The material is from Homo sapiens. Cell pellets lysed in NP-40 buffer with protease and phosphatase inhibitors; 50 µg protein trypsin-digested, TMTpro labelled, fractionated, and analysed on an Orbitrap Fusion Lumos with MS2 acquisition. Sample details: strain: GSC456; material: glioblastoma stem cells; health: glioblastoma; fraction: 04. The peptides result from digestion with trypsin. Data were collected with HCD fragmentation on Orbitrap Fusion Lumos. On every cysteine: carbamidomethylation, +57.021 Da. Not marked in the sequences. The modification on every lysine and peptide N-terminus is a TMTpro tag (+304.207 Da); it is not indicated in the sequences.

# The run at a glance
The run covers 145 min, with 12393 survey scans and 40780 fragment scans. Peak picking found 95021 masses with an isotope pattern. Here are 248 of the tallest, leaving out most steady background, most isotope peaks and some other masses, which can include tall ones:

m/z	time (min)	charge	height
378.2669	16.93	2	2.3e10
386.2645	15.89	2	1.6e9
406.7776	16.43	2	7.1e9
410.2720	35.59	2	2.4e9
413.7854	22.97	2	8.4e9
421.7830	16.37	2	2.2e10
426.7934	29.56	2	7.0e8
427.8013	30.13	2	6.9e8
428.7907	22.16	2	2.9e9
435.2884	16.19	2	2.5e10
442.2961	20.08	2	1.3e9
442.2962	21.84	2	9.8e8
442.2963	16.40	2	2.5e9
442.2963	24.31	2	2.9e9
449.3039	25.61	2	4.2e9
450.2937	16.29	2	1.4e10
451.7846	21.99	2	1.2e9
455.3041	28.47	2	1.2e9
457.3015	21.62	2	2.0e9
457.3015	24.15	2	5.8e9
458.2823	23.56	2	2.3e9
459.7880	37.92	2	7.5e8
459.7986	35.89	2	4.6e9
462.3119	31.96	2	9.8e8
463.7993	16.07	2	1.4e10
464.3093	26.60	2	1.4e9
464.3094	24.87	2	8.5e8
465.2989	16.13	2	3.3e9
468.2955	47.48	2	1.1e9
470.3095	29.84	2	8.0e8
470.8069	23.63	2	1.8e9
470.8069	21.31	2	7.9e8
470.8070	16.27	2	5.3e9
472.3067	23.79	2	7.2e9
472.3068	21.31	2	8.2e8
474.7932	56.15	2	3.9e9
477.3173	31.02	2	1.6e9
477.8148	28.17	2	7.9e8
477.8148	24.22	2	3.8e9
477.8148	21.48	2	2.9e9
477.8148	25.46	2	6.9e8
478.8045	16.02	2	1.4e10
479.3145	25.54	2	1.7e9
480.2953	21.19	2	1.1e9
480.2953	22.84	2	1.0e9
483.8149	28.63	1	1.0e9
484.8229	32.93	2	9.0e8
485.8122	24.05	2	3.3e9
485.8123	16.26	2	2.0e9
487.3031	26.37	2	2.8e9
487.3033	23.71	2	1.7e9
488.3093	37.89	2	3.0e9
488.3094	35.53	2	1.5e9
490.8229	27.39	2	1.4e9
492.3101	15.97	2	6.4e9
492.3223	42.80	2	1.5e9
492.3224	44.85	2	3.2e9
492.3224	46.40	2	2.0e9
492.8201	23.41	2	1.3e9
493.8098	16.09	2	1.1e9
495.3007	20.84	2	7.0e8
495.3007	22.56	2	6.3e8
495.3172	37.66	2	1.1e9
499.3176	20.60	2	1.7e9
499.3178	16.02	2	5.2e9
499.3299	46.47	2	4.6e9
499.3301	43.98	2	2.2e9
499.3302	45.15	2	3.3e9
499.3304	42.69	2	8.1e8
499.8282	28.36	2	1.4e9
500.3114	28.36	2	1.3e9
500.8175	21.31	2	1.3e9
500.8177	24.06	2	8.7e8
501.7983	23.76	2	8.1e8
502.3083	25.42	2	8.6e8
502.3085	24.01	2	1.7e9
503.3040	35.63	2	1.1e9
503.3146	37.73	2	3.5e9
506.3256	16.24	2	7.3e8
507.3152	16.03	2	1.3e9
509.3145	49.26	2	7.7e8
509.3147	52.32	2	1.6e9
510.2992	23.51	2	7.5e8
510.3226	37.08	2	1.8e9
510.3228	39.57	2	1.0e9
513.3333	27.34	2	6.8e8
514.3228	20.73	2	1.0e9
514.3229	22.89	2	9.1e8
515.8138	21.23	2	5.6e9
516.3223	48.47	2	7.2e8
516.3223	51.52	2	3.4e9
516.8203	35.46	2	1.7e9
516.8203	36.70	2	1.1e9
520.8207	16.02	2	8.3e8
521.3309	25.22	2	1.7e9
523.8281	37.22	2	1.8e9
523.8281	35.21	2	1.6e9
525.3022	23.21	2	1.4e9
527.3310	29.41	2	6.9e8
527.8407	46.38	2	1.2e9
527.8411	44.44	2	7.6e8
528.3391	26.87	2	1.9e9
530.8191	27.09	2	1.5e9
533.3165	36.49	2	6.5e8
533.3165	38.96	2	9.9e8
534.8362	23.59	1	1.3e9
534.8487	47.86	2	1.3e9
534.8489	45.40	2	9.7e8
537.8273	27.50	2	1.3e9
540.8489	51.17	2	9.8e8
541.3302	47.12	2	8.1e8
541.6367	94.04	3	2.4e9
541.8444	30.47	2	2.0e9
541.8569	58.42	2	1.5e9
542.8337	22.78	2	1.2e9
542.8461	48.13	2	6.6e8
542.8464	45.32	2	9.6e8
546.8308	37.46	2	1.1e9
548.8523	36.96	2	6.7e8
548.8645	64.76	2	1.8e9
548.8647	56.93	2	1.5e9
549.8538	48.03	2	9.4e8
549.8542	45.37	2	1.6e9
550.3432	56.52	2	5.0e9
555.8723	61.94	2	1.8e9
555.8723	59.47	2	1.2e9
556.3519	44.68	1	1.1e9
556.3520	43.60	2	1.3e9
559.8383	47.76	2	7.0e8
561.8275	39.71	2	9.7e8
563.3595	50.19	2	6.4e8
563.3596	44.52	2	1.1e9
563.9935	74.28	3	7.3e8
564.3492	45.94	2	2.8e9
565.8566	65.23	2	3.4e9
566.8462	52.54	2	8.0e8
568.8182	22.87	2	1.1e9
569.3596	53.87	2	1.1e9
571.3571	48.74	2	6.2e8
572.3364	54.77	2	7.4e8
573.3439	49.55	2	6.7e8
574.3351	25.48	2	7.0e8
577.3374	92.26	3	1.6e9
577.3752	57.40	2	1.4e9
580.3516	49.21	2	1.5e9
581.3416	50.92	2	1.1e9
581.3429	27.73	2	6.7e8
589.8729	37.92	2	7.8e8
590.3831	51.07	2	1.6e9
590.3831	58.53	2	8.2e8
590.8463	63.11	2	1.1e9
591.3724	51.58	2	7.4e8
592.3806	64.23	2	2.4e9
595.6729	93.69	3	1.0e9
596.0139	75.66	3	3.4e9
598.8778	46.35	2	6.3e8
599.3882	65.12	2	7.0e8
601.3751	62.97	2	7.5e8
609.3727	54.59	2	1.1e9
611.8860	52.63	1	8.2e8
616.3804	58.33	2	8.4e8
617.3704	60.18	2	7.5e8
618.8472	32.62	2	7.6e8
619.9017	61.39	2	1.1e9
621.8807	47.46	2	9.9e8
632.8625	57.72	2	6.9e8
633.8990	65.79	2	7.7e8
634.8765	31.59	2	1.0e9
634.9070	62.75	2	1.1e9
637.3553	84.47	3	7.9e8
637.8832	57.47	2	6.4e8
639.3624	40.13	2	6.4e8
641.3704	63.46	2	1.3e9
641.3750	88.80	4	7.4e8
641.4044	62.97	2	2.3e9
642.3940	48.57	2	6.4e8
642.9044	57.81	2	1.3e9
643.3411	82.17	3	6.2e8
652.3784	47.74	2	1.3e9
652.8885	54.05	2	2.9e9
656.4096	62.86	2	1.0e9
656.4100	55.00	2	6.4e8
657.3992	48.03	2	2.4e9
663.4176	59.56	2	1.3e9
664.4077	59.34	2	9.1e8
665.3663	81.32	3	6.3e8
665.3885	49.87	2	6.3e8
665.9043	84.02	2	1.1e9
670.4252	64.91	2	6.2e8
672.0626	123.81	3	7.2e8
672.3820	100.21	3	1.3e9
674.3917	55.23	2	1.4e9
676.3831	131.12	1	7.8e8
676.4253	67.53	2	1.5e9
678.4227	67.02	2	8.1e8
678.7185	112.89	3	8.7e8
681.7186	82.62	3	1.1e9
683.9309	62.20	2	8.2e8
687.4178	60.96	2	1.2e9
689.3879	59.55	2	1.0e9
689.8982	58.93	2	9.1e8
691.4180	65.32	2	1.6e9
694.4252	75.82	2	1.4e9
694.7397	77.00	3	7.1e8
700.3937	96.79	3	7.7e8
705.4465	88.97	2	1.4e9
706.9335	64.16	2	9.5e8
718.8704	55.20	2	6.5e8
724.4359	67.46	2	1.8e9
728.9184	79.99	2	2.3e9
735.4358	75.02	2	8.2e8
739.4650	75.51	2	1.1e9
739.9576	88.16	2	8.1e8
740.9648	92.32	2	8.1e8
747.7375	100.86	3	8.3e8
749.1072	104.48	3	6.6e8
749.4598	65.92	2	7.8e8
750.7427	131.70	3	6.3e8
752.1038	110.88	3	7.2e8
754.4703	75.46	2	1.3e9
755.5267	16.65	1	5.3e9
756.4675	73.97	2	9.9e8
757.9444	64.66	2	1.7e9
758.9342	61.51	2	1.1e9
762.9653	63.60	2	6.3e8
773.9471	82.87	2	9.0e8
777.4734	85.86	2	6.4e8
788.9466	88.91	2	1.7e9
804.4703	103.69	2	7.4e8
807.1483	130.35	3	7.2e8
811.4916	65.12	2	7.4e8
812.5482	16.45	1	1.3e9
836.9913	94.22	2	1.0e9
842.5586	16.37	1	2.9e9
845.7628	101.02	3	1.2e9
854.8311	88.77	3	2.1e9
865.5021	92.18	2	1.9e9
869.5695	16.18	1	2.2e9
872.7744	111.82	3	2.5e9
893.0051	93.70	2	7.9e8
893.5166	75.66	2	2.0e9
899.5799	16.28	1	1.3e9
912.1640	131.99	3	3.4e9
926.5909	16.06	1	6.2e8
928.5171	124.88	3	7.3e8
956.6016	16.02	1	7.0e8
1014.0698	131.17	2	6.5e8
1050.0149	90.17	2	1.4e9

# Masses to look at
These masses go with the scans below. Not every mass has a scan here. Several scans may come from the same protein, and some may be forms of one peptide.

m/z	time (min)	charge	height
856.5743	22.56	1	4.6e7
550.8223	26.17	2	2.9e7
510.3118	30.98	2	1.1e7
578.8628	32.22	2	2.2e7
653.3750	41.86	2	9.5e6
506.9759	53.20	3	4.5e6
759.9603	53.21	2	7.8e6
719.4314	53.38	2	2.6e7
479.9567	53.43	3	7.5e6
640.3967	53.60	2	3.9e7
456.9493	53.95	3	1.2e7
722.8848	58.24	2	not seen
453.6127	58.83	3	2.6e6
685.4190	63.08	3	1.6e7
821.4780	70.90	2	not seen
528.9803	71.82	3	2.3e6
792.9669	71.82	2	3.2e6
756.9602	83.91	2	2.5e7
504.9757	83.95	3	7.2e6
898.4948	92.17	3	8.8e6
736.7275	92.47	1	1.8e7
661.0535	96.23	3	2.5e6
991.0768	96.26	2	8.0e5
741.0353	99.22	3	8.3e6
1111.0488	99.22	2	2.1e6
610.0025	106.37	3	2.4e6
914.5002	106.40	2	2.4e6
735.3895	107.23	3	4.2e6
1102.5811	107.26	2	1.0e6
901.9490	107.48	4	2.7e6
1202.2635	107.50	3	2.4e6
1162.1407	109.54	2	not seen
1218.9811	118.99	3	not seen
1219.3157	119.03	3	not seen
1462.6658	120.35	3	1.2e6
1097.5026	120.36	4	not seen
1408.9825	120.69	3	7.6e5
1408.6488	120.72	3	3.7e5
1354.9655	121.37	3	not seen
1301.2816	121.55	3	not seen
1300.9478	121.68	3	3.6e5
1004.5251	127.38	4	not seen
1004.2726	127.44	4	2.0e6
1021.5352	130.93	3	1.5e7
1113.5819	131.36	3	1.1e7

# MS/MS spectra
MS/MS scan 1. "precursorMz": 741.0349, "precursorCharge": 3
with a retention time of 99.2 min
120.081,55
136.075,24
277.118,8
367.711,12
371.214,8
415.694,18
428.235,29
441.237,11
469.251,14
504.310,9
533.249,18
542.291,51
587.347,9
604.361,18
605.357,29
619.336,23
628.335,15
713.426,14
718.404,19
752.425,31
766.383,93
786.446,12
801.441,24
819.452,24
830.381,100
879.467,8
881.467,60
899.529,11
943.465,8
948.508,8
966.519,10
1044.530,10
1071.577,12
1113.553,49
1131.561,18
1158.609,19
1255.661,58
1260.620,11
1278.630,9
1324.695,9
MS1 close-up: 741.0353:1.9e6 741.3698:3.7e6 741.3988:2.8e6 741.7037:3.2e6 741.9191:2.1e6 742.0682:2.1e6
Ion assignments:
m/z 830.381: y8
m/z 766.383: y8-CH4SO
m/z 881.467: b5
m/z 120.081: imm. F
m/z 1113.553: b7-H2O
m/z 752.425: b4
m/z 605.357: b3
m/z 136.075: imm. Y
m/z 415.694: y8(2+)
m/z 533.249: y5
m/z 1131.561: b7
m/z 469.251: y5-CH4SO
m/z 1260.620: b8-H2O
m/z 1044.530: b6
m/z 587.347: b3-H2O
m/z 1278.630: b8
m/z 504.310: b2
m/z 277.118: int(FE)
m/z 879.467: y9-CH4SO
m/z 943.465: y9
Top hit: QATFEYSFIPAEPM(ox)GGR
Confidence: high
Source protein: Translocon-associated protein subunit alpha (SSR1, P43307)

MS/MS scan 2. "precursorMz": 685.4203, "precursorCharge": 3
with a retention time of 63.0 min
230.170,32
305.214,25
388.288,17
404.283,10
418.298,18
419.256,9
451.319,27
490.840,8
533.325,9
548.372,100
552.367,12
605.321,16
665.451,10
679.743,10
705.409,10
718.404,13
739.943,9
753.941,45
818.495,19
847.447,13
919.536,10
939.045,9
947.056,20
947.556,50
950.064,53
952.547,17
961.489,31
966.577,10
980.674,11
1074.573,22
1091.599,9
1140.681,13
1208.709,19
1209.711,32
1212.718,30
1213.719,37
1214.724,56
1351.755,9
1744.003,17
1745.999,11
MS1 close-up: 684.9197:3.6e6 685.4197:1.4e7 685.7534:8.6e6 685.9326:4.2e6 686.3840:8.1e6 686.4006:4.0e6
Ion assignments:
m/z 548.372: y2
m/z 753.941: b8(2+)
m/z 961.489: b6
m/z 451.319: y1
m/z 305.214: whole tag
m/z 1074.573: b7
m/z 818.495: y9(2+)
m/z 605.321: b3
m/z 718.404: b4
m/z 847.447: b5
m/z 980.674: y3
m/z 679.743: prec-NH3(3+)
m/z 419.256: b1
m/z 490.840: y3(2+)
Top hit: NGELENIKPK
Confidence: high
Source protein: Platelet-activating factor acetylhydrolase IB subunit alpha2 (PAFAH1B2, P68402)

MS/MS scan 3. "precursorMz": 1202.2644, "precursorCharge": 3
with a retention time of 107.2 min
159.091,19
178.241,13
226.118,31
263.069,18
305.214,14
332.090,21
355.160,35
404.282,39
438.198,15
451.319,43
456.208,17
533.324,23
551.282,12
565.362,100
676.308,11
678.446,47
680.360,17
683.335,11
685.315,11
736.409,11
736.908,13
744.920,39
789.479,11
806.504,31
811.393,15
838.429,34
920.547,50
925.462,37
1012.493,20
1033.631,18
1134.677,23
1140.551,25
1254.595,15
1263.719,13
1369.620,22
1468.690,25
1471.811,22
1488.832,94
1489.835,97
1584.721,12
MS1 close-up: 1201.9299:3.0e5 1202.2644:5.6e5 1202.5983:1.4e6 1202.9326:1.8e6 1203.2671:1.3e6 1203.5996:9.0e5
Ion assignments:
m/z 565.362: y2
m/z 1489.835: y10 13C
m/z 1488.832: y10
m/z 920.547: y5
m/z 678.446: y3
m/z 451.319: y1
m/z 404.282: b1
m/z 744.920: y10(2+)
m/z 925.462: b6
m/z 355.160: int(PQE)
m/z 838.429: b5
m/z 226.118: int(PQ)
m/z 806.504: y4
m/z 1468.690: b11
m/z 1140.551: b8
m/z 1134.677: y7
m/z 533.324: b2
m/z 1369.620: b10
m/z 1471.811: y10-NH3
m/z 1012.493: b7
m/z 159.091: imm. W
m/z 263.069: int(DM(ox))
m/z 1033.631: y6
m/z 456.208: int(PQET)
m/z 680.360: b3
m/z 1254.595: b9
m/z 305.214: whole tag
m/z 736.908: y10-NH3(2+) 13C
m/z 1263.719: y8
m/z 683.335: int(PQETLN)
m/z 789.479: y4-NH3
m/z 736.409: y10-NH3(2+)
Top hit: VEM(ox)GTSSQNDVDM(ox)SWIPQETLNQINK
Confidence: high
Source protein: Translocon-associated protein subunit alpha (SSR1, P43307)

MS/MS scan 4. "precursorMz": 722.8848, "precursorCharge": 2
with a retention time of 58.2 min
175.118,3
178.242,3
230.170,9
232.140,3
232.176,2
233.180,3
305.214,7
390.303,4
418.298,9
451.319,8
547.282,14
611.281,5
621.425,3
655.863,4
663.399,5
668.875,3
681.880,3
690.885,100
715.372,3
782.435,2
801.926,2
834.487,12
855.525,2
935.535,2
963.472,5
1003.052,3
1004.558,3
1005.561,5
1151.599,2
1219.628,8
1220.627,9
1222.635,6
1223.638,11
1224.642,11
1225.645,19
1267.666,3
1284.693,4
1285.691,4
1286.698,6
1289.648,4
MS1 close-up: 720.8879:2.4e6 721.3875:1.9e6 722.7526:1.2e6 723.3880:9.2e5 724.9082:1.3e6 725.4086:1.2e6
Ion assignments:
m/z 690.885: prec-CH4SO(2+)
m/z 547.282: y5-CH4SO
m/z 834.487: b5
m/z 418.298: b1
m/z 305.214: whole tag
m/z 963.472: y9-CH4SO
m/z 611.281: y5
m/z 390.303: a1
m/z 175.118: y1
m/z 1004.558: b7-H2O
m/z 935.535: b6
Top hit: ITSLDTSTM(ox)R
Confidence: fairly high
Source protein: Nuclear receptor coactivator 2 (NCOA2, Q15596)

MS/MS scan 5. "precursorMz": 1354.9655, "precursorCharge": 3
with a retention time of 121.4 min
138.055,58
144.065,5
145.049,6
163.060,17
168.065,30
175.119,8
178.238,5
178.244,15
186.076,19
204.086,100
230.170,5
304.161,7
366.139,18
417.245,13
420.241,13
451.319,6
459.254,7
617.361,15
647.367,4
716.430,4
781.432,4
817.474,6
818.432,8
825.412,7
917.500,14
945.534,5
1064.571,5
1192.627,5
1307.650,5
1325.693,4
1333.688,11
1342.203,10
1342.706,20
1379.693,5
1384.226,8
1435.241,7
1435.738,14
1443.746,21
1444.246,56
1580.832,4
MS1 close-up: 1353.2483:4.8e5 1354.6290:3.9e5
Ion assignments:
m/z 204.086: oxonium HexNAc
m/z 138.055: oxonium HexNAc fragment
m/z 1444.246: Y1(2+) 13C
m/z 168.065: oxonium HexNAc-2H2O
m/z 1443.746: Y1(2+)
m/z 1342.706: Y0(2+) 13C
m/z 186.076: oxonium HexNAc-H2O
m/z 366.139: oxonium HexHexNAc
m/z 617.361: y5
m/z 917.500: b6
m/z 417.245: y3
m/z 420.241: b1
m/z 1342.203: Y0(2+)
m/z 175.119: y1
m/z 818.432: b5
m/z 304.161: y2
m/z 817.474: y7
m/z 1307.650: b9
m/z 144.065: oxonium HexNAc fragment
m/z 1064.571: b7
m/z 945.534: y8
m/z 1192.627: b8
m/z 716.430: y6
m/z 647.367: b3
Top hit: DLNGNVFQDAVFN(HexNAc2Hex6)QTVTVIER isolated at M+1
Confidence: fairly high
Source protein: Translocon-associated protein subunit alpha (SSR1, P43307)

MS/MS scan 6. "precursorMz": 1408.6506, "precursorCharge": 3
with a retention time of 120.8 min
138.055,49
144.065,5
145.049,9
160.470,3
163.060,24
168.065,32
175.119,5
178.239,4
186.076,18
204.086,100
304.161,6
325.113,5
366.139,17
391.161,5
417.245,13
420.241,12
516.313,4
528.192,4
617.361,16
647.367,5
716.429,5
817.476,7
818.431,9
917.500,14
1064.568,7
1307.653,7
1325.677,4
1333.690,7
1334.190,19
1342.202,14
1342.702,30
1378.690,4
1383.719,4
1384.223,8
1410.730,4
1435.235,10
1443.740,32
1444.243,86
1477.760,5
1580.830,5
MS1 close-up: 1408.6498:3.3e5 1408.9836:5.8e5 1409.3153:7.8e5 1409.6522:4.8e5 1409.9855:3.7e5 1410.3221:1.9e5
Ion assignments:
m/z 204.086: oxonium HexNAc
m/z 1444.243: Y1(2+) 13C
m/z 138.055: oxonium HexNAc fragment
m/z 1443.740: Y1(2+)
m/z 168.065: oxonium HexNAc-2H2O
m/z 1342.702: Y0(2+) 13C
m/z 186.076: oxonium HexNAc-H2O
m/z 366.139: oxonium HexHexNAc
m/z 617.361: y5
m/z 917.500: b6
m/z 1342.202: Y0(2+)
m/z 417.245: y3
m/z 420.241: b1
m/z 818.431: b5
m/z 1307.653: b9
m/z 1064.568: b7
m/z 817.476: y7
m/z 304.161: y2
m/z 716.429: y6
m/z 144.065: oxonium HexNAc fragment
m/z 647.367: b3
m/z 1477.760: b11
m/z 175.119: y1
m/z 391.161: int(FQD)
m/z 516.313: y4
m/z 1378.690: b10
m/z 528.192: oxonium Hex2HexNAc
Top hit: DLNGNVFQDAVFN(HexNAc2Hex7)QTVTVIER
Confidence: fairly high
Source protein: Translocon-associated protein subunit alpha (SSR1, P43307)

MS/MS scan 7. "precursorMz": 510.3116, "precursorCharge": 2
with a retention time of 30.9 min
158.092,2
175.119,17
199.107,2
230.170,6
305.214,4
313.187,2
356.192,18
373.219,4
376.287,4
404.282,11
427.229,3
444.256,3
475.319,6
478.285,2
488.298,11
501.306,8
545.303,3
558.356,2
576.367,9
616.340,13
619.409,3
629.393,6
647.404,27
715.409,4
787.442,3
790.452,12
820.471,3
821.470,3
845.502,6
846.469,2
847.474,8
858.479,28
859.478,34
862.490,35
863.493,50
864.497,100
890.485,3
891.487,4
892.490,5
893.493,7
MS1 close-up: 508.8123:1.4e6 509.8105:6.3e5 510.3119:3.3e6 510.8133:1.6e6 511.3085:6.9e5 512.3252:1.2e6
Ion assignments:
m/z 647.404: b4
m/z 356.192: y3-NH3
m/z 175.119: y1
m/z 616.340: y6
m/z 404.282: b1
m/z 576.367: b3
m/z 501.306: prec-H2O(2+)
m/z 629.393: b4-H2O
m/z 475.319: b2
m/z 845.502: b6
m/z 376.287: a1
m/z 373.219: y3
m/z 305.214: whole tag
m/z 444.256: y4
m/z 619.409: a4
m/z 545.303: y5
m/z 427.229: y4-NH3
m/z 558.356: b3-H2O
m/z 158.092: y1-NH3
Top hit: VATAPTR
Confidence: high
Source protein: E2F-associated phosphoprotein (EAPP, Q56P03)

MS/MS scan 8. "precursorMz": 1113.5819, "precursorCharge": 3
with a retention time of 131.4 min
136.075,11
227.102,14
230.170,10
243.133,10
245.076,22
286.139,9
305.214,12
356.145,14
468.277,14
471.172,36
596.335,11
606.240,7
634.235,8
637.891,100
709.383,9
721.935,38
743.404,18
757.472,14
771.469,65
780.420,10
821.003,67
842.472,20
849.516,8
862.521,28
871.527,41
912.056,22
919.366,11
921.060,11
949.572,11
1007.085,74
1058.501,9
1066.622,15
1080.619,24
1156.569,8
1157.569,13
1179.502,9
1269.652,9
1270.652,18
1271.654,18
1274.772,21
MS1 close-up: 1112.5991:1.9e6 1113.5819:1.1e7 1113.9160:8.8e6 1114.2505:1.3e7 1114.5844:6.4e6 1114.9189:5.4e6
Ion assignments:
m/z 637.891: b6(2+)
m/z 1007.085: b14(2+)
m/z 821.003: b10(2+)
m/z 771.469: b9(2+)
m/z 871.527: b11(2+)
m/z 721.935: b8(2+)
m/z 471.172: int(PEED)
m/z 862.521: b11-H2O(2+)
m/z 1080.619: b15(2+)
m/z 912.056: b12-H2O(2+)
m/z 245.076: int(ED)
m/z 1274.772: b6
m/z 842.472: b5
m/z 743.404: b4
m/z 356.145: int(PEE)
m/z 227.102: int(PE)
m/z 468.277: b1
m/z 305.214: whole tag
m/z 921.060: b12(2+)
m/z 136.075: imm. Y
m/z 949.572: b13(2+)
m/z 596.335: b3
m/z 243.133: y2-H2O
m/z 1179.502: y10
m/z 286.139: int(GLD)
m/z 634.235: int(PEEDY)
Top hit: YGAFVKPAVVTVGDFPEEDYGLDEI
Confidence: high
Source protein: Tubulin-folding cofactor B (TBCB, Q99426)

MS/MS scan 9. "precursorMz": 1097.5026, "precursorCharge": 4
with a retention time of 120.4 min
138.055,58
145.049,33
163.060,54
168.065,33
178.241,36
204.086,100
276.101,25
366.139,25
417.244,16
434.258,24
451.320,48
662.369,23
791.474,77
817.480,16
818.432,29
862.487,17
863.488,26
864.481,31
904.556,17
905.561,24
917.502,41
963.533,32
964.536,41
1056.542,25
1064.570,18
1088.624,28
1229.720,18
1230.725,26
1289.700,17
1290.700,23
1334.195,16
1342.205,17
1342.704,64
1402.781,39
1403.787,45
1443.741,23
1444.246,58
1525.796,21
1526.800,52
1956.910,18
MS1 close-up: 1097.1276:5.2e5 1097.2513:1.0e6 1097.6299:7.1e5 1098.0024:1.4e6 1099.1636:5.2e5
Ion assignments:
m/z 204.086: oxonium HexNAc
m/z 1342.704: Y0(2+) 13C
m/z 1444.246: Y1(2+) 13C
m/z 138.055: oxonium HexNAc fragment
m/z 917.502: b6
m/z 168.065: oxonium HexNAc-2H2O
m/z 818.432: b5
m/z 366.139: oxonium HexHexNAc
m/z 1443.741: Y1(2+)
m/z 1064.570: b7
m/z 1342.205: Y0(2+)
m/z 817.480: y7
m/z 417.244: y3
Top hit: DLNGNVFQDAVFN(HexNAc2Hex8)QTVTVIER isolated at M+1
Confidence: fairly high
Source protein: Translocon-associated protein subunit alpha (SSR1, P43307)

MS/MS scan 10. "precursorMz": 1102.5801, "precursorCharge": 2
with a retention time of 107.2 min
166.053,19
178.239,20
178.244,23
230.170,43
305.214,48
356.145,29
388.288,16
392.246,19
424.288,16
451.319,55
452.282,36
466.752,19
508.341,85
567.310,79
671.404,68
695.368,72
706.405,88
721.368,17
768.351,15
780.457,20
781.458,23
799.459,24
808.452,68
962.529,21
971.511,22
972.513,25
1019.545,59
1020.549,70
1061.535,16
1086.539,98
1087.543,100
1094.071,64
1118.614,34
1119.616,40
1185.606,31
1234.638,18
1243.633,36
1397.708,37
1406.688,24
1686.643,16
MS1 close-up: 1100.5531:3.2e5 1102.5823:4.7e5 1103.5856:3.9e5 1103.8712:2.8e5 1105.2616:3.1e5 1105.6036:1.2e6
Ion assignments:
m/z 1087.543: b6 13C
m/z 1086.539: b6
m/z 508.341: y2
m/z 567.310: b2
m/z 695.368: b3
m/z 1020.549: y6 13C
m/z 671.404: y3
m/z 808.452: b4
m/z 1094.071: prec-NH3(2+)
m/z 1019.545: y6
m/z 451.319: y1
m/z 305.214: whole tag
m/z 1119.616: y7 13C
m/z 452.282: b1
m/z 1118.614: y7
m/z 1185.606: b7
m/z 972.513: b5 13C
m/z 799.459: y4
m/z 971.511: b5
m/z 962.529: y5
m/z 780.457: a4
m/z 424.288: a1
Top hit: FDQIYDVGYQYGK
Confidence: high
Source protein: Patatin-like phospholipase domain-containing protein 6 (PNPLA6, Q8IY17)

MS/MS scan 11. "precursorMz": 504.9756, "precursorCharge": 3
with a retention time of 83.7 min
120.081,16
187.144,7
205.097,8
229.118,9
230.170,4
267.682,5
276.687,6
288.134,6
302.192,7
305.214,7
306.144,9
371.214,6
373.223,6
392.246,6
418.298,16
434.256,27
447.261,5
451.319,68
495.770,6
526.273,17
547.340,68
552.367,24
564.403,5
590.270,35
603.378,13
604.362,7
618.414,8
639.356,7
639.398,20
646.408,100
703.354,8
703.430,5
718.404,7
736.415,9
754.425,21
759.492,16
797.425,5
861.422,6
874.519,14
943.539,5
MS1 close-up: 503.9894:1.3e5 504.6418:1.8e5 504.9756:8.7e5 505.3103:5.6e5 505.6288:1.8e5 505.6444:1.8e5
Ion assignments:
m/z 646.408: b3
m/z 547.340: b2
m/z 451.319: y1
m/z 434.256: y5(2+)
m/z 552.367: y2
m/z 754.425: y4
m/z 639.398: y3
m/z 759.492: b4
m/z 418.298: b1
m/z 874.519: b5
m/z 229.118: int(EV)
m/z 736.415: y4-H2O
m/z 618.414: a3
m/z 305.214: whole tag
m/z 276.687: y2(2+)
m/z 267.682: y2-H2O(2+)
m/z 943.539: b6-H2O
Top hit: LEVLDSTK
Confidence: high
Source protein: Putative cytochrome b-c1 complex subunit Rieske-like protein 1 (UQCRFS1P1, P0C7P4) (or a close relative)

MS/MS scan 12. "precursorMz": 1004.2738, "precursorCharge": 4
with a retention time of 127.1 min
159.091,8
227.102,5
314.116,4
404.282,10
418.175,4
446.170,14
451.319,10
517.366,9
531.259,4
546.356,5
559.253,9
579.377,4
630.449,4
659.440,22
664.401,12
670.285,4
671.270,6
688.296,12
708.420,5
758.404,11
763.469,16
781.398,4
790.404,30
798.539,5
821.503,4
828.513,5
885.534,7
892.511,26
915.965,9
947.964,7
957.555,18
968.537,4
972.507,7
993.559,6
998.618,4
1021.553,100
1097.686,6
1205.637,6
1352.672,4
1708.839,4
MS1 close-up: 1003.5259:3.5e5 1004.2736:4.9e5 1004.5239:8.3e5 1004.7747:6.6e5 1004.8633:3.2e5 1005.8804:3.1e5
Ion assignments:
m/z 659.440: b4
m/z 451.319: y1
m/z 885.534: b6
m/z 1097.686: b8
m/z 708.420: y3
m/z 546.356: b3
m/z 579.377: y2
m/z 998.618: b7
m/z 821.503: y4
m/z 968.537: y5
Top hit: ALGIPELVSQSQAVDPEQFSSQDSNIM(ox)LEQK isolated at M+1
Confidence: fairly high
Source protein: Nuclear receptor coactivator 2 (NCOA2, Q15596)

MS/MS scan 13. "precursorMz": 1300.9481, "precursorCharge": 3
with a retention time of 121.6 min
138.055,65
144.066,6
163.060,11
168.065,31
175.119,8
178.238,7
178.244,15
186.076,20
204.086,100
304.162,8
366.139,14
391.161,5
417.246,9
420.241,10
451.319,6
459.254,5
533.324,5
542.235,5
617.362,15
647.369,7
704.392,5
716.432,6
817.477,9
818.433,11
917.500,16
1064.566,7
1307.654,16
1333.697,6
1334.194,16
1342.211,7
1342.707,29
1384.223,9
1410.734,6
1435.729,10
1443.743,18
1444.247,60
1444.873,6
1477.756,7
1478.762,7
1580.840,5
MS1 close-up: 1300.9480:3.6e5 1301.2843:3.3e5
Ion assignments:
m/z 204.086: oxonium HexNAc
m/z 138.055: oxonium HexNAc fragment
m/z 1444.247: Y1(2+) 13C
m/z 168.065: oxonium HexNAc-2H2O
m/z 1342.707: Y0(2+) 13C
m/z 186.076: oxonium HexNAc-H2O
m/z 1443.743: Y1(2+)
m/z 917.500: b6
m/z 1307.654: b9
m/z 617.362: y5
m/z 366.139: oxonium HexHexNAc
m/z 818.433: b5
m/z 420.241: b1
m/z 417.246: y3
m/z 817.477: y7
m/z 175.119: y1
m/z 304.162: y2
m/z 1064.566: b7
m/z 1342.211: Y0(2+)
m/z 1478.762: b11 13C
m/z 647.369: b3
m/z 1477.756: b11
m/z 716.432: y6
m/z 144.066: oxonium HexNAc fragment
m/z 533.324: b2
m/z 391.161: int(FQD)
m/z 704.392: b4
Top hit: DLNGNVFQDAVFN(HexNAc2Hex5)QTVTVIER isolated at M+1
Confidence: fairly high
Source protein: Translocon-associated protein subunit alpha (SSR1, P43307)

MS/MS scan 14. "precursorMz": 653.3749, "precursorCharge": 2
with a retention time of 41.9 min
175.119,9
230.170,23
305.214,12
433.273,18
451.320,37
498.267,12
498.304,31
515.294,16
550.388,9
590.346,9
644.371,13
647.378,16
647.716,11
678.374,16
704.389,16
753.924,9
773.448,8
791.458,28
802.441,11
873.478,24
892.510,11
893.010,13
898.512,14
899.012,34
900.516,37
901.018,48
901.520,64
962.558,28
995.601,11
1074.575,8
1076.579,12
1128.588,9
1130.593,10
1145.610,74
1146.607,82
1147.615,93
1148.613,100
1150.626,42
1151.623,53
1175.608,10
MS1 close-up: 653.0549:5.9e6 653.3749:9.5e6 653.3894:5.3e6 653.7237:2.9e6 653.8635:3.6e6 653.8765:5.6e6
Ion assignments:
m/z 791.458: b5
m/z 873.478: y9
m/z 433.273: b1
m/z 515.294: y5
m/z 678.374: b4
m/z 644.371: prec-H2O(2+)
m/z 498.267: y5-NH3
m/z 305.214: whole tag
m/z 802.441: y8
m/z 175.119: y1
m/z 773.448: b5-H2O
Top hit: QASSIPVGSR
Confidence: fairly high
Source protein: Tubulin-folding cofactor B (TBCB, Q99426)

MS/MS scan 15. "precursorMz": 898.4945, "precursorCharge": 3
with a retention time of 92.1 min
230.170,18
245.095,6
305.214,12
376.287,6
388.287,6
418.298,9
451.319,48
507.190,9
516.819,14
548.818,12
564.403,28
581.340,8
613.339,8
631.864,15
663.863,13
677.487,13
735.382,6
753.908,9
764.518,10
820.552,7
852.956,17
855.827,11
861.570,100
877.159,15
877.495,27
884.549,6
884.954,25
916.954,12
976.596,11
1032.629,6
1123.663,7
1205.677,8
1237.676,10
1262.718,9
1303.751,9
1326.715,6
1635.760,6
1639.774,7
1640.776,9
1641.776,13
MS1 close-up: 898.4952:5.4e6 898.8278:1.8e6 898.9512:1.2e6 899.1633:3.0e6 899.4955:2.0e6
Ion assignments:
m/z 861.570: y5
m/z 451.319: y1
m/z 564.403: y2
m/z 877.495: prec-CH4SO(3+) 13C
m/z 877.159: prec-CH4SO(3+)
m/z 663.863: b6(2+)
m/z 677.487: y3
m/z 305.214: whole tag
m/z 548.818: b4(2+)
m/z 916.954: b10(2+)
m/z 976.596: y6
m/z 764.518: y4
m/z 507.190: int(PM(ox)FD)
m/z 1262.718: b6-CH4SO
m/z 1303.751: y9-CH4SO
m/z 613.339: b5(2+)
m/z 820.552: b2-CH4SO
m/z 1123.663: y7
m/z 1326.715: b6
m/z 884.549: b2
m/z 1032.629: b4-CH4SO
m/z 245.095: int(PM(ox))
Top hit: M(ox)KPDETPM(ox)FDPSLLK
Confidence: high
Source protein: Glucosamine 6-phosphate N-acetyltransferase (GNPNAT1, Q96EK6)

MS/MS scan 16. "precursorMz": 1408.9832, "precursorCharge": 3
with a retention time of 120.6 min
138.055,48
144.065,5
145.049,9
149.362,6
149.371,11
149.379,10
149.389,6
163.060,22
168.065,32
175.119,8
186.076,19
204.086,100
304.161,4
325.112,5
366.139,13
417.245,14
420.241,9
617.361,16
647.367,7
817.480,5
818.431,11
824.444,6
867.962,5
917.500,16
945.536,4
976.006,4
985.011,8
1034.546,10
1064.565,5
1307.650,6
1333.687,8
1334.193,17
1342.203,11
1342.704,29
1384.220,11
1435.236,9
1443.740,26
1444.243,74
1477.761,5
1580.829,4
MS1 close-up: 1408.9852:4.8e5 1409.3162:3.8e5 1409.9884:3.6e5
Ion assignments:
m/z 204.086: oxonium HexNAc
m/z 1444.243: Y1(2+) 13C
m/z 138.055: oxonium HexNAc fragment
m/z 168.065: oxonium HexNAc-2H2O
m/z 1342.704: Y0(2+) 13C
m/z 1443.740: Y1(2+)
m/z 186.076: oxonium HexNAc-H2O
m/z 917.500: b6
m/z 617.361: y5
m/z 417.245: y3
m/z 366.139: oxonium HexHexNAc
m/z 818.431: b5
m/z 1342.203: Y0(2+)
m/z 420.241: b1
m/z 175.119: y1
m/z 647.367: b3
m/z 1307.650: b9
m/z 144.065: oxonium HexNAc fragment
m/z 1064.565: b7
m/z 817.480: y7
m/z 1477.761: b11
m/z 945.536: y8
m/z 304.161: y2
Top hit: DLNGNVFQDAVFN(HexNAc2Hex7)QTVTVIER isolated at M+1
Confidence: fairly high
Source protein: Translocon-associated protein subunit alpha (SSR1, P43307)

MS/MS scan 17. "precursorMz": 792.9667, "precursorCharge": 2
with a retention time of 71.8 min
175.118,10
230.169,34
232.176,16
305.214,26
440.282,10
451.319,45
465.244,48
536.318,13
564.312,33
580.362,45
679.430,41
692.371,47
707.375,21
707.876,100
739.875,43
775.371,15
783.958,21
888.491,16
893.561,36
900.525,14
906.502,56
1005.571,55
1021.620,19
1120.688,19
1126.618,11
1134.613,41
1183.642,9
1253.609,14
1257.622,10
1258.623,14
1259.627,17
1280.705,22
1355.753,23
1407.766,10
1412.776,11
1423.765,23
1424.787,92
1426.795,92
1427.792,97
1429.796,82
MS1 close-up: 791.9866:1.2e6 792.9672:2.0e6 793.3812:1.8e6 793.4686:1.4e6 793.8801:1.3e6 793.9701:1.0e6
Ion assignments:
m/z 906.502: b5
m/z 1005.571: b6
m/z 465.244: b1
m/z 692.371: b3
m/z 580.362: y2
m/z 451.319: y1
m/z 679.430: y3
m/z 1134.613: b7
m/z 893.561: y5
m/z 564.312: b2
m/z 305.214: whole tag
m/z 783.958: prec-H2O(2+)
m/z 1021.620: y6
m/z 1120.688: y7
m/z 888.491: b5-H2O
m/z 536.318: a2
Top hit: CVQTLVEK
Confidence: high
Source protein: Transportin-3 (TNPO3, Q9Y5L0)

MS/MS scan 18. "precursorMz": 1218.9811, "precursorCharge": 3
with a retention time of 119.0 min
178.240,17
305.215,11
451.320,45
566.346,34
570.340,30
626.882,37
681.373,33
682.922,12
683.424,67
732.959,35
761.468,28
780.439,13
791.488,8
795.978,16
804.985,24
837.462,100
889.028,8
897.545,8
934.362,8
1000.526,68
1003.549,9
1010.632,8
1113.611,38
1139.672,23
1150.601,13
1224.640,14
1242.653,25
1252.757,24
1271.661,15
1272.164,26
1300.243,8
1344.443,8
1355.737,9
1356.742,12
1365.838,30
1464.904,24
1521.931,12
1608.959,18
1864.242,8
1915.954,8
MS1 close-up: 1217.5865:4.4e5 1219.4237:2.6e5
Ion assignments:
m/z 837.462: y5
m/z 1000.526: y6
m/z 683.424: b6(2+)
m/z 451.320: y1
m/z 1113.611: y7
m/z 626.882: b5(2+)
m/z 732.959: b7(2+)
m/z 566.346: y2
m/z 681.373: y3
m/z 570.340: b4(2+)
m/z 1365.838: b6
m/z 761.468: b8(2+)
m/z 1272.164: b17(2+) 13C
m/z 1242.653: y8
m/z 1464.904: b7
m/z 1252.757: b5
m/z 804.985: b9(2+)
m/z 1139.672: b4
m/z 1608.959: b9
m/z 795.978: b9-H2O(2+)
m/z 1271.661: b17(2+)
m/z 1224.640: y8-H2O
m/z 1150.601: b15(2+)
m/z 780.439: y4
m/z 1356.742: y9 13C
m/z 1521.931: b8
m/z 305.215: whole tag
m/z 1003.549: b13-H2O(2+)
m/z 1355.737: y9
m/z 897.545: b2
m/z 889.028: b11(2+)
m/z 1010.632: b3
Top hit: CKLELLVGSPASCM(ox)ELELYGVDDK
Confidence: high
Source protein: Tubulin-folding cofactor B (TBCB, Q99426)

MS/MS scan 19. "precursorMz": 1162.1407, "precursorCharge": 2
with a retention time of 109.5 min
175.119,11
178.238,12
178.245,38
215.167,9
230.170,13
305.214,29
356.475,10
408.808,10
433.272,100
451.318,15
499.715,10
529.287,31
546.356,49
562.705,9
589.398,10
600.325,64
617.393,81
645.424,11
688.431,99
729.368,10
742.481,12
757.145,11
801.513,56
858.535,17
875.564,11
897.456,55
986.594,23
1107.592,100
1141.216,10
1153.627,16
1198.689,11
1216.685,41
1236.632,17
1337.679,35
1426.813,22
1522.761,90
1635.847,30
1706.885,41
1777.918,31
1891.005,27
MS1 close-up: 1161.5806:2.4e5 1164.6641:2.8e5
Ion assignments:
m/z 433.272: b1
m/z 1107.592: y10
m/z 688.431: b4
m/z 1522.761: y14
m/z 617.393: b3
m/z 600.325: y5
m/z 801.513: b5
m/z 897.456: y8
m/z 546.356: b2
m/z 1706.885: y16
m/z 1216.685: b9
m/z 1337.679: y12
m/z 529.287: y4
m/z 1777.918: y17
m/z 1635.847: y15
m/z 305.214: whole tag
m/z 1891.005: y18
m/z 986.594: b7
m/z 1426.813: b11
m/z 1236.632: y11
m/z 858.535: b6
m/z 1153.627: prec-NH3(2+)
m/z 175.119: y1
m/z 729.368: y6
m/z 589.398: a3
Top hit: QLAALGQTEPLPAEAPWAR
Confidence: high
Source protein: Rho guanine nucleotide exchange factor 2 (ARHGEF2, Q92974)

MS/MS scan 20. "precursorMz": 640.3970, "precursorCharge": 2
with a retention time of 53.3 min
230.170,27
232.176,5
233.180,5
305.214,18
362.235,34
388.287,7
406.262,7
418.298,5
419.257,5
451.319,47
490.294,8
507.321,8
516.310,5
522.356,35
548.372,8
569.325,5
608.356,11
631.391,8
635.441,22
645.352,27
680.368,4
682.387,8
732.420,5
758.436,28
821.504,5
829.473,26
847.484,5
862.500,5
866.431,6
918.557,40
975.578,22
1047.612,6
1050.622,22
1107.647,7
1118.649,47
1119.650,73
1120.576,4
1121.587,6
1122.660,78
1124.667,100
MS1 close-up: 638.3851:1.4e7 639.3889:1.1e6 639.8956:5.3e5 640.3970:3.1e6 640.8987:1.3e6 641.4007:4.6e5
Ion assignments:
m/z 451.319: y1
m/z 918.557: y6
m/z 522.356: y2
m/z 362.235: b1
m/z 758.436: b5
m/z 645.352: b4
m/z 829.473: b6
m/z 635.441: y3
m/z 305.214: whole tag
m/z 631.391: prec-H2O(2+)
m/z 516.310: b3
m/z 821.504: y5
Top hit: GPGELAK
Confidence: high
Source protein: Endonuclease G, mitochondrial (ENDOG, Q14249)

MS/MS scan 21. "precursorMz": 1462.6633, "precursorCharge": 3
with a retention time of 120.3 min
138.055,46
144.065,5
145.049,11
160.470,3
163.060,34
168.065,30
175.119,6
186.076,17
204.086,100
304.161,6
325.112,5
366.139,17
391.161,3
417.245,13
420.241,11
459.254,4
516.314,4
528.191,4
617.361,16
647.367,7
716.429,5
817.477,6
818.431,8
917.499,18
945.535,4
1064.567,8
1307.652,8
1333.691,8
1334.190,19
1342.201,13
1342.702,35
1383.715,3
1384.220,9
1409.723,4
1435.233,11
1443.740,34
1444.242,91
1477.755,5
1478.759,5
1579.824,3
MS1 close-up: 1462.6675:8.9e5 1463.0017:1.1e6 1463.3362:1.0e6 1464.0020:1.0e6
Ion assignments:
m/z 204.086: oxonium HexNAc
m/z 1444.242: Y1(2+) 13C
m/z 138.055: oxonium HexNAc fragment
m/z 1342.702: Y0(2+) 13C
m/z 1443.740: Y1(2+)
m/z 168.065: oxonium HexNAc-2H2O
m/z 917.499: b6
m/z 186.076: oxonium HexNAc-H2O
m/z 366.139: oxonium HexHexNAc
m/z 617.361: y5
m/z 417.245: y3
m/z 1342.201: Y0(2+)
m/z 420.241: b1
m/z 1064.567: b7
m/z 1307.652: b9
m/z 818.431: b5
m/z 647.367: b3
m/z 304.161: y2
m/z 817.477: y7
m/z 175.119: y1
m/z 716.429: y6
m/z 1478.759: b11 13C
m/z 144.065: oxonium HexNAc fragment
m/z 1477.755: b11
m/z 945.535: y8
m/z 528.191: oxonium Hex2HexNAc
m/z 516.314: y4
m/z 391.161: int(FQD)
Top hit: DLNGNVFQDAVFN(HexNAc2Hex8)QTVTVIER
Confidence: fairly high
Source protein: Translocon-associated protein subunit alpha (SSR1, P43307)

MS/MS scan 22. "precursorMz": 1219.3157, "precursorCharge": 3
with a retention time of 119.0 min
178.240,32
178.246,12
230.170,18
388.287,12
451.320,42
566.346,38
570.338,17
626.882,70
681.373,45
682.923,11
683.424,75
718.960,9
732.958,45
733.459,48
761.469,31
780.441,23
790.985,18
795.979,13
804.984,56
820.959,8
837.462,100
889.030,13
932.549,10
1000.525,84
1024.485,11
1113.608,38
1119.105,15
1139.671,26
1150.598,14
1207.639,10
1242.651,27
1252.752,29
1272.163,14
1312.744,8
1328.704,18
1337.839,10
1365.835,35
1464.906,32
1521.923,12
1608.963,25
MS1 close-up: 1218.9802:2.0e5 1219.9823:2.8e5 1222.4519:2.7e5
Ion assignments: nothing assigned
Top hit: unknown
Part of the spectrum fits: CKLELLVGSPASCM(ox)ELELYGVDDK, 3+, precursor 1218.98. Ions: y1 451.320, y2 566.346, y3 681.373, y4 780.441, y5 837.462, y6 1000.525, y7 1113.608, b4 1139.671, y8 1242.651, b5 1252.752, b6 1365.835, b7 1464.906, b8 1521.923, b9 1608.963

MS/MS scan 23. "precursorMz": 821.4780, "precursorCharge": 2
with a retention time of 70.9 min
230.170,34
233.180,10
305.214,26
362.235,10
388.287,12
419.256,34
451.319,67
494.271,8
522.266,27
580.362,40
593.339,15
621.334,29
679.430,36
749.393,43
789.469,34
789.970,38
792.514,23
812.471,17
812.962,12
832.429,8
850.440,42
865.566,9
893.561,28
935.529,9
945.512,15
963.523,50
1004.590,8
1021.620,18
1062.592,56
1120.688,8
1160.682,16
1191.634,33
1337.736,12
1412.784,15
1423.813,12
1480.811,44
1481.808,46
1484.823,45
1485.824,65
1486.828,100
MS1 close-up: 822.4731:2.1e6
Against scan 17, the neutral mass is about 57.02 Da heavier. Shared peaks include scan 17's y1, y2, y3, y5, y6 and y7. Shifted by that mass: scan 17's b1 to 522.266 (b2 here), b2 to 621.334 (b3 here), b3 to 749.393 (b4 here), b5 to 963.523 (b6 here), b6 to 1062.592 (b7 here).
Ion assignments:
m/z 451.319: y1
m/z 1062.592: b7
m/z 963.523: b6
m/z 749.393: b4
m/z 850.440: b5
m/z 580.362: y2
m/z 679.430: y3
m/z 1191.634: b8
m/z 621.334: b3
m/z 893.561: y5
m/z 522.266: b2
m/z 305.214: whole tag
m/z 792.514: y4
m/z 1021.620: y6
m/z 812.471: prec-H2O(2+)
m/z 945.512: b6-H2O
m/z 593.339: a3
m/z 812.962: prec-NH3(2+)
m/z 362.235: b1
m/z 935.529: a6
m/z 494.271: a2
m/z 1004.590: y6-NH3
m/z 832.429: b5-H2O
m/z 1120.688: y7
Top hit: GCVQTLVEK
Confidence: high
Source protein: Transportin-3 (TNPO3, Q9Y5L0)

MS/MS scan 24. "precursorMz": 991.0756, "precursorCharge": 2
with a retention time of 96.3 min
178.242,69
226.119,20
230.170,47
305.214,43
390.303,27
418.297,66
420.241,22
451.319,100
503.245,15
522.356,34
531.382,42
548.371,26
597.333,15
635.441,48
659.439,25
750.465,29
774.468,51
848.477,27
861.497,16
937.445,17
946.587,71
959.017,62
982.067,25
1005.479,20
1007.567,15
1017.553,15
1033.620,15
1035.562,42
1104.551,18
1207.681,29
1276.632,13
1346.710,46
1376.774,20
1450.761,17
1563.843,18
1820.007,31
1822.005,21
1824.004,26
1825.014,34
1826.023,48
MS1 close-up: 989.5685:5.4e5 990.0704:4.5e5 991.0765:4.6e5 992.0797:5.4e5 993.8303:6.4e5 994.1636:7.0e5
Ion assignments:
m/z 451.319: y1
m/z 946.587: y6
m/z 418.297: b1
m/z 774.468: b4
m/z 635.441: y3
m/z 1346.710: b10
m/z 305.214: whole tag
m/z 531.382: b2
m/z 1035.562: b7
m/z 522.356: y2
m/z 750.465: y4
m/z 1207.681: y9
m/z 390.303: a1
m/z 659.439: b3
m/z 982.067: prec-H2O(2+)
m/z 1563.843: y12
m/z 1450.761: y11
m/z 861.497: b5
m/z 1017.553: b7-H2O
m/z 1007.567: a7
m/z 1033.620: y7
Top hit: LLQDSSSPVDLAK
Confidence: high
Source protein: Nuclear receptor coactivator 2 (NCOA2, Q15596)

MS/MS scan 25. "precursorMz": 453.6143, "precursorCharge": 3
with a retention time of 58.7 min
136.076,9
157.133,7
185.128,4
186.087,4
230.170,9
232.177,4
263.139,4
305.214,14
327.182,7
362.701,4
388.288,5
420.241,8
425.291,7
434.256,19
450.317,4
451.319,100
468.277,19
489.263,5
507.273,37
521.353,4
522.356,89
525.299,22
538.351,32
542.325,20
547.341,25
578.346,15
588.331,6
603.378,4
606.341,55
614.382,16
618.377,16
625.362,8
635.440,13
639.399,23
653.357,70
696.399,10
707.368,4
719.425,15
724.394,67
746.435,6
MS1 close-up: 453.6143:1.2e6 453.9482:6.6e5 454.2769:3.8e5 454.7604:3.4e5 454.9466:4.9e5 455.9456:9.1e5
Ion assignments:
m/z 451.319: y1
m/z 606.341: b3
m/z 507.273: b2
m/z 538.351: y2
m/z 639.399: y3
m/z 719.425: b4
m/z 578.346: a3
m/z 305.214: whole tag
m/z 420.241: b1
m/z 588.331: b3-H2O
m/z 489.263: b2-H2O
Top hit: DSVLTSK isolated at M+1
Confidence: fairly high
Other candidates: TGNFLAK, very low
Source protein: DnaJ homolog subfamily C member 8 (DNAJC8, O75937)

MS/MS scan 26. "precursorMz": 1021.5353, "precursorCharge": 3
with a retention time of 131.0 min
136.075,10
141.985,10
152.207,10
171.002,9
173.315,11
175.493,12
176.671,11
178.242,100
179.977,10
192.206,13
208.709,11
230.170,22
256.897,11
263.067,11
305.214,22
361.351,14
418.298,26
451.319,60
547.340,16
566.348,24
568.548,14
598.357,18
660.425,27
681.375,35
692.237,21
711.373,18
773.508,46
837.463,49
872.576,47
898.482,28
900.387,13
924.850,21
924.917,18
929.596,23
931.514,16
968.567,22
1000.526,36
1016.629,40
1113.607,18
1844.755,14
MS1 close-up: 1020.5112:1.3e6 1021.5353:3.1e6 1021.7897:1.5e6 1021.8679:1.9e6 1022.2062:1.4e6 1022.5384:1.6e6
Compared with scan 18, this peptide measures about 592.34 Da lighter. The peaks in common include that scan's y1, y2, y3, y5, y6 and y7. Moved by the same mass: scan 18's b3 to 418.298 (b1 here), b4 to 547.340 (b2 here), b5 to 660.425 (b3 here), b6 to 773.508 (b4 here), b7 to 872.576 (b5 here).
Ion assignments:
m/z 451.319: y1
m/z 837.463: y5
m/z 872.576: b5
m/z 773.508: b4
m/z 1016.629: b7
m/z 1000.526: y6
m/z 681.375: y3
m/z 660.425: b3
m/z 418.298: b1
m/z 566.348: y2
m/z 929.596: b6
m/z 305.214: whole tag
m/z 692.237: int(PASCM(ox)E)
m/z 1113.607: y7
m/z 547.340: b2
m/z 136.075: imm. Y
Top hit: LELLVGSPASCM(ox)ELELYGVDDK
Confidence: high
Source protein: Tubulin-folding cofactor B (TBCB, Q99426)

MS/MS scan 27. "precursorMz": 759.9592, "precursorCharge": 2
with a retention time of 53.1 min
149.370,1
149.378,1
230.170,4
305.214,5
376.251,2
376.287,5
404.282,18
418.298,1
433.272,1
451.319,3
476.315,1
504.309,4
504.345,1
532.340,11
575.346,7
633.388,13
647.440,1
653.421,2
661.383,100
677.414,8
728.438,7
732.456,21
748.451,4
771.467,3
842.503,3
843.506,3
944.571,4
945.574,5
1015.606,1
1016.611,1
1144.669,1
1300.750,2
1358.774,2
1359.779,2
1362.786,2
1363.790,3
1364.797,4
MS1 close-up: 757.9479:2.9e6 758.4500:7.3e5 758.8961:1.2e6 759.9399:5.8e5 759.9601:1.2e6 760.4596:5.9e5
Ion assignments:
m/z 677.414: y3
m/z 575.346: b4
m/z 305.214: whole tag
m/z 504.309: b3
m/z 944.571: y6
m/z 748.451: y4
m/z 451.319: y1
m/z 771.467: b6
m/z 842.503: b7
m/z 376.251: b1
m/z 433.272: b2
m/z 1015.606: y7
m/z 476.315: a3
Top hit: AGAAPVAPEK
Confidence: high
Source protein: Rho guanine nucleotide exchange factor 2 (ARHGEF2, Q92974)

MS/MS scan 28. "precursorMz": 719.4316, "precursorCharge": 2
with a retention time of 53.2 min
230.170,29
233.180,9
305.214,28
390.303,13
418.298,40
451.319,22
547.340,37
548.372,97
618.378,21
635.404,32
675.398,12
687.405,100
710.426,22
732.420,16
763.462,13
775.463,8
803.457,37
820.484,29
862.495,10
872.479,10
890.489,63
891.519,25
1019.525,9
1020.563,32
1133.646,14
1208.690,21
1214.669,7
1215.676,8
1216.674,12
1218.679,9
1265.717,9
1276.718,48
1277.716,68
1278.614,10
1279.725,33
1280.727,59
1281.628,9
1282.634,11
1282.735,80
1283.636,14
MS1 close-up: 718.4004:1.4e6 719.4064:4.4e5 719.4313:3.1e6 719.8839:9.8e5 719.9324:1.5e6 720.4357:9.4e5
Ion assignments:
m/z 548.372: y2
m/z 890.489: b7
m/z 418.298: b1
m/z 803.457: b6
m/z 547.340: b2
m/z 635.404: y3
m/z 1020.563: y8
m/z 820.484: y6
m/z 305.214: whole tag
m/z 891.519: y7
m/z 451.319: y1
m/z 710.426: prec-H2O(2+)
m/z 618.378: b3
m/z 732.420: b5
m/z 390.303: a1
m/z 763.462: y5
m/z 675.398: b4
m/z 862.495: a7
m/z 872.479: b7-H2O
m/z 775.463: a6
Top hit: LEAGGASPK
Confidence: high
Source protein: Uncharacterized protein C6orf47 (C6orf47, O95873)

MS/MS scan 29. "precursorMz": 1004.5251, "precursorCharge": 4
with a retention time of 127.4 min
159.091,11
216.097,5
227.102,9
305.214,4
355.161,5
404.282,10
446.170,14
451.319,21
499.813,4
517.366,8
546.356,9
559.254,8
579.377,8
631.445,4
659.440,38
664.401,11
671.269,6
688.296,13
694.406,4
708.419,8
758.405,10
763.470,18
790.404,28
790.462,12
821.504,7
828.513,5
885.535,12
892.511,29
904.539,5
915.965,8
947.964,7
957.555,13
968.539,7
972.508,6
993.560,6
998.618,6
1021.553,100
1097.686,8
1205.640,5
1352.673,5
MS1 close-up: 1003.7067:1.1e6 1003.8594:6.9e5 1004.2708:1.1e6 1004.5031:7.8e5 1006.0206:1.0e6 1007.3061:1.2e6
Ion assignments:
m/z 659.440: b4
m/z 451.319: y1
m/z 885.535: b6
m/z 546.356: b3
m/z 579.377: y2
m/z 708.419: y3
m/z 1097.686: b8
m/z 968.539: y5
m/z 821.504: y4
m/z 998.618: b7
m/z 355.161: int(PEQ)
m/z 904.539: y5-CH4SO
m/z 631.445: a4
m/z 305.214: whole tag
Top hit: ALGIPELVSQSQAVDPEQFSSQDSNIM(ox)LEQK isolated at M+2
Confidence: fairly high
Source protein: Nuclear receptor coactivator 2 (NCOA2, Q15596)

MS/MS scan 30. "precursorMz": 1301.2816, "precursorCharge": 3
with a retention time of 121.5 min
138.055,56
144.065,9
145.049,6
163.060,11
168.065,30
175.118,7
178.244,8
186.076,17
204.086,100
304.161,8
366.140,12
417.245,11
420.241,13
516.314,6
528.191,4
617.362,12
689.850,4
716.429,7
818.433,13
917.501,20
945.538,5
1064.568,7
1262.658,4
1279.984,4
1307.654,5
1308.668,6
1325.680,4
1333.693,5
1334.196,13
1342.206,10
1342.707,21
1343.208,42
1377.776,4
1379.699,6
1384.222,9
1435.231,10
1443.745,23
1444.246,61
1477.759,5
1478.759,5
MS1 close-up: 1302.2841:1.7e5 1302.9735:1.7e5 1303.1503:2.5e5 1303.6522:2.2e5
Ion assignments:
m/z 204.086: oxonium HexNAc
m/z 1444.246: Y1(2+) 13C
m/z 138.055: oxonium HexNAc fragment
m/z 1343.208: Y0(2+) 13C2
m/z 168.065: oxonium HexNAc-2H2O
m/z 1443.745: Y1(2+)
m/z 1342.707: Y0(2+) 13C
m/z 917.501: b6
m/z 186.076: oxonium HexNAc-H2O
m/z 420.241: b1
m/z 818.433: b5
m/z 366.140: oxonium HexHexNAc
m/z 617.362: y5
m/z 417.245: y3
m/z 1342.206: Y0(2+)
m/z 144.065: oxonium HexNAc fragment
m/z 304.161: y2
m/z 1064.568: b7
m/z 175.118: y1
m/z 716.429: y6
m/z 1308.668: b9 13C
m/z 516.314: y4
m/z 1307.654: b9
m/z 1478.759: b11 13C
m/z 1477.759: b11
m/z 945.538: y8
m/z 528.191: oxonium Hex2HexNAc
Top hit: DLNGNVFQDAVFN(HexNAc2Hex5)QTVTVIER isolated at M+2
Confidence: fairly high
Source protein: Translocon-associated protein subunit alpha (SSR1, P43307)

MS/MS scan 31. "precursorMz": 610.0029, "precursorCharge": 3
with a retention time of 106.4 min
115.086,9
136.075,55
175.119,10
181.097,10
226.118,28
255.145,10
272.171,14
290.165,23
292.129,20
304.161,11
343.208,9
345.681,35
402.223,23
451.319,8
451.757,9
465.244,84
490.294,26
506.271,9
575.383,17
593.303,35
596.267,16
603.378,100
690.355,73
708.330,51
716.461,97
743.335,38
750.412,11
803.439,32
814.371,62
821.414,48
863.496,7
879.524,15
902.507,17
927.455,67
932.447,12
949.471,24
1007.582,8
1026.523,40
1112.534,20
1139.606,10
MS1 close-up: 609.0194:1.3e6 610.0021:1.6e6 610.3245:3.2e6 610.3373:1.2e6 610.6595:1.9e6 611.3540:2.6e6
Ion assignments:
m/z 603.378: b4
m/z 716.461: b5
m/z 136.075: imm. Y
m/z 708.330: y6
m/z 821.414: y7
m/z 593.303: y5
m/z 490.294: b3
m/z 949.471: y8
m/z 292.129: int(YQ)
m/z 1112.534: y9
m/z 575.383: a4
m/z 879.524: b6
m/z 272.171: y2
m/z 932.447: y8-NH3
m/z 175.119: y1
m/z 255.145: y2-NH3
m/z 343.208: y3
m/z 506.271: y4
m/z 1007.582: b7
Top hit: AGGLIYQLDSYAPR
Confidence: high
Source protein: Trafficking protein particle complex subunit 4 (TRAPPC4, Q9Y296)

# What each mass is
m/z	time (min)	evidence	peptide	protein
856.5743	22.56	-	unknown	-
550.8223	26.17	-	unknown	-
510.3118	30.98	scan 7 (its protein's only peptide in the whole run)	VATAPTR	EAPP (rests on one peptide)
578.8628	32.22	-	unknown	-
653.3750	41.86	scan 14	QASSIPVGSR	TBCB
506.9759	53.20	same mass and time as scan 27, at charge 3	AGAAPVAPEK	ARHGEF2
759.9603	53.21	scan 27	AGAAPVAPEK	ARHGEF2
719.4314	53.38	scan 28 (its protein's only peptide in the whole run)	LEAGGASPK	C6orf47 (rests on one peptide)
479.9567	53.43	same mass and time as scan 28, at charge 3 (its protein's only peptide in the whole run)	LEAGGASPK	C6orf47 (rests on one peptide)
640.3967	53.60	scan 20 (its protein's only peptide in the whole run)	GPGELAK	ENDOG (rests on one peptide)
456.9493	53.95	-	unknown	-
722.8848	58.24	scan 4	ITSLDTSTM(ox)R	NCOA2
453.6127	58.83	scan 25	DSVLTSK isolated at M+1	DNAJC8
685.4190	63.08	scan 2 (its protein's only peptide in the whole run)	NGELENIKPK	PAFAH1B2 (rests on one peptide)
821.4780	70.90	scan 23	GCVQTLVEK	TNPO3
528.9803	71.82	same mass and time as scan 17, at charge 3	CVQTLVEK	TNPO3
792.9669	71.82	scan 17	CVQTLVEK	TNPO3
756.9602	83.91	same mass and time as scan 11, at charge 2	LEVLDSTK	UQCRFS1P1 (or a close relative)
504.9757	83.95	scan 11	LEVLDSTK	UQCRFS1P1 (or a close relative)
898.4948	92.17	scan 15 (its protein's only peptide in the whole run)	M(ox)KPDETPM(ox)FDPSLLK	GNPNAT1 (rests on one peptide)
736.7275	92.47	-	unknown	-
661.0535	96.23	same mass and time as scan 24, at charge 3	LLQDSSSPVDLAK	NCOA2
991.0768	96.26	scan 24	LLQDSSSPVDLAK	NCOA2
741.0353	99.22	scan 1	QATFEYSFIPAEPM(ox)GGR	SSR1
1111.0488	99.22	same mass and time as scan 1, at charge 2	QATFEYSFIPAEPM(ox)GGR	SSR1
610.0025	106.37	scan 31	AGGLIYQLDSYAPR	TRAPPC4
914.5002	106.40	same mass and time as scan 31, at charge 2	AGGLIYQLDSYAPR	TRAPPC4
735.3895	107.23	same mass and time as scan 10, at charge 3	FDQIYDVGYQYGK	PNPLA6
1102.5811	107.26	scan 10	FDQIYDVGYQYGK	PNPLA6
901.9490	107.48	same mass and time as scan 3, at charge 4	VEM(ox)GTSSQNDVDM(ox)SWIPQETLNQINK	SSR1
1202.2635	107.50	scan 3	VEM(ox)GTSSQNDVDM(ox)SWIPQETLNQINK	SSR1
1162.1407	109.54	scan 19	QLAALGQTEPLPAEAPWAR	ARHGEF2
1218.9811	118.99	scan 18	CKLELLVGSPASCM(ox)ELELYGVDDK	TBCB
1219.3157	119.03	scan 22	unknown	-
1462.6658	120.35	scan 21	DLNGNVFQDAVFN(HexNAc2Hex8)QTVTVIER	SSR1
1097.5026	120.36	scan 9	DLNGNVFQDAVFN(HexNAc2Hex8)QTVTVIER isolated at M+1	SSR1
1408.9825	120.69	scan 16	DLNGNVFQDAVFN(HexNAc2Hex7)QTVTVIER isolated at M+1	SSR1
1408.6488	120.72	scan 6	DLNGNVFQDAVFN(HexNAc2Hex7)QTVTVIER	SSR1
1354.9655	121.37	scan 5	DLNGNVFQDAVFN(HexNAc2Hex6)QTVTVIER isolated at M+1	SSR1
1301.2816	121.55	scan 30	DLNGNVFQDAVFN(HexNAc2Hex5)QTVTVIER isolated at M+2	SSR1
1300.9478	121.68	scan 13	DLNGNVFQDAVFN(HexNAc2Hex5)QTVTVIER isolated at M+1	SSR1
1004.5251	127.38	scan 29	ALGIPELVSQSQAVDPEQFSSQDSNIM(ox)LEQK isolated at M+2	NCOA2
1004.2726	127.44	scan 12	ALGIPELVSQSQAVDPEQFSSQDSNIM(ox)LEQK isolated at M+1	NCOA2
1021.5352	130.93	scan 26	LELLVGSPASCM(ox)ELELYGVDDK	TBCB
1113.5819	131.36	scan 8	YGAFVKPAVVTVGDFPEEDYGLDEI	TBCB

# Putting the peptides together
- Scans 1, 3, 5, 6, 9, 13, 16, 21 and 30: 3 peptides of Translocon-associated protein subunit alpha (SSR1, P43307). These scans cover residues 151-167, 179-199 and 241-266 of its 286 residues.
- Scans 4, 12, 24 and 29: 3 peptides of Nuclear receptor coactivator 2 (NCOA2, Q15596). These scans cover residues 280-289, 693-705 and 1099-1129 of its 1464 residues.
- Scans 8, 14, 18 and 26: 4 peptides of Tubulin-folding cofactor B (TBCB, Q99426). These scans cover residues 39-62, 155-164 and 220-244 of its 244 residues.
- Scans 17 and 23: 2 peptides of Transportin-3 (TNPO3, Q9Y5L0). These scans cover residues 124-132 of its 923 residues.
- Scans 19 and 27: 2 peptides of Rho guanine nucleotide exchange factor 2 (ARHGEF2, Q92974). These scans cover residues 790-799 and 859-877 of its 986 residues.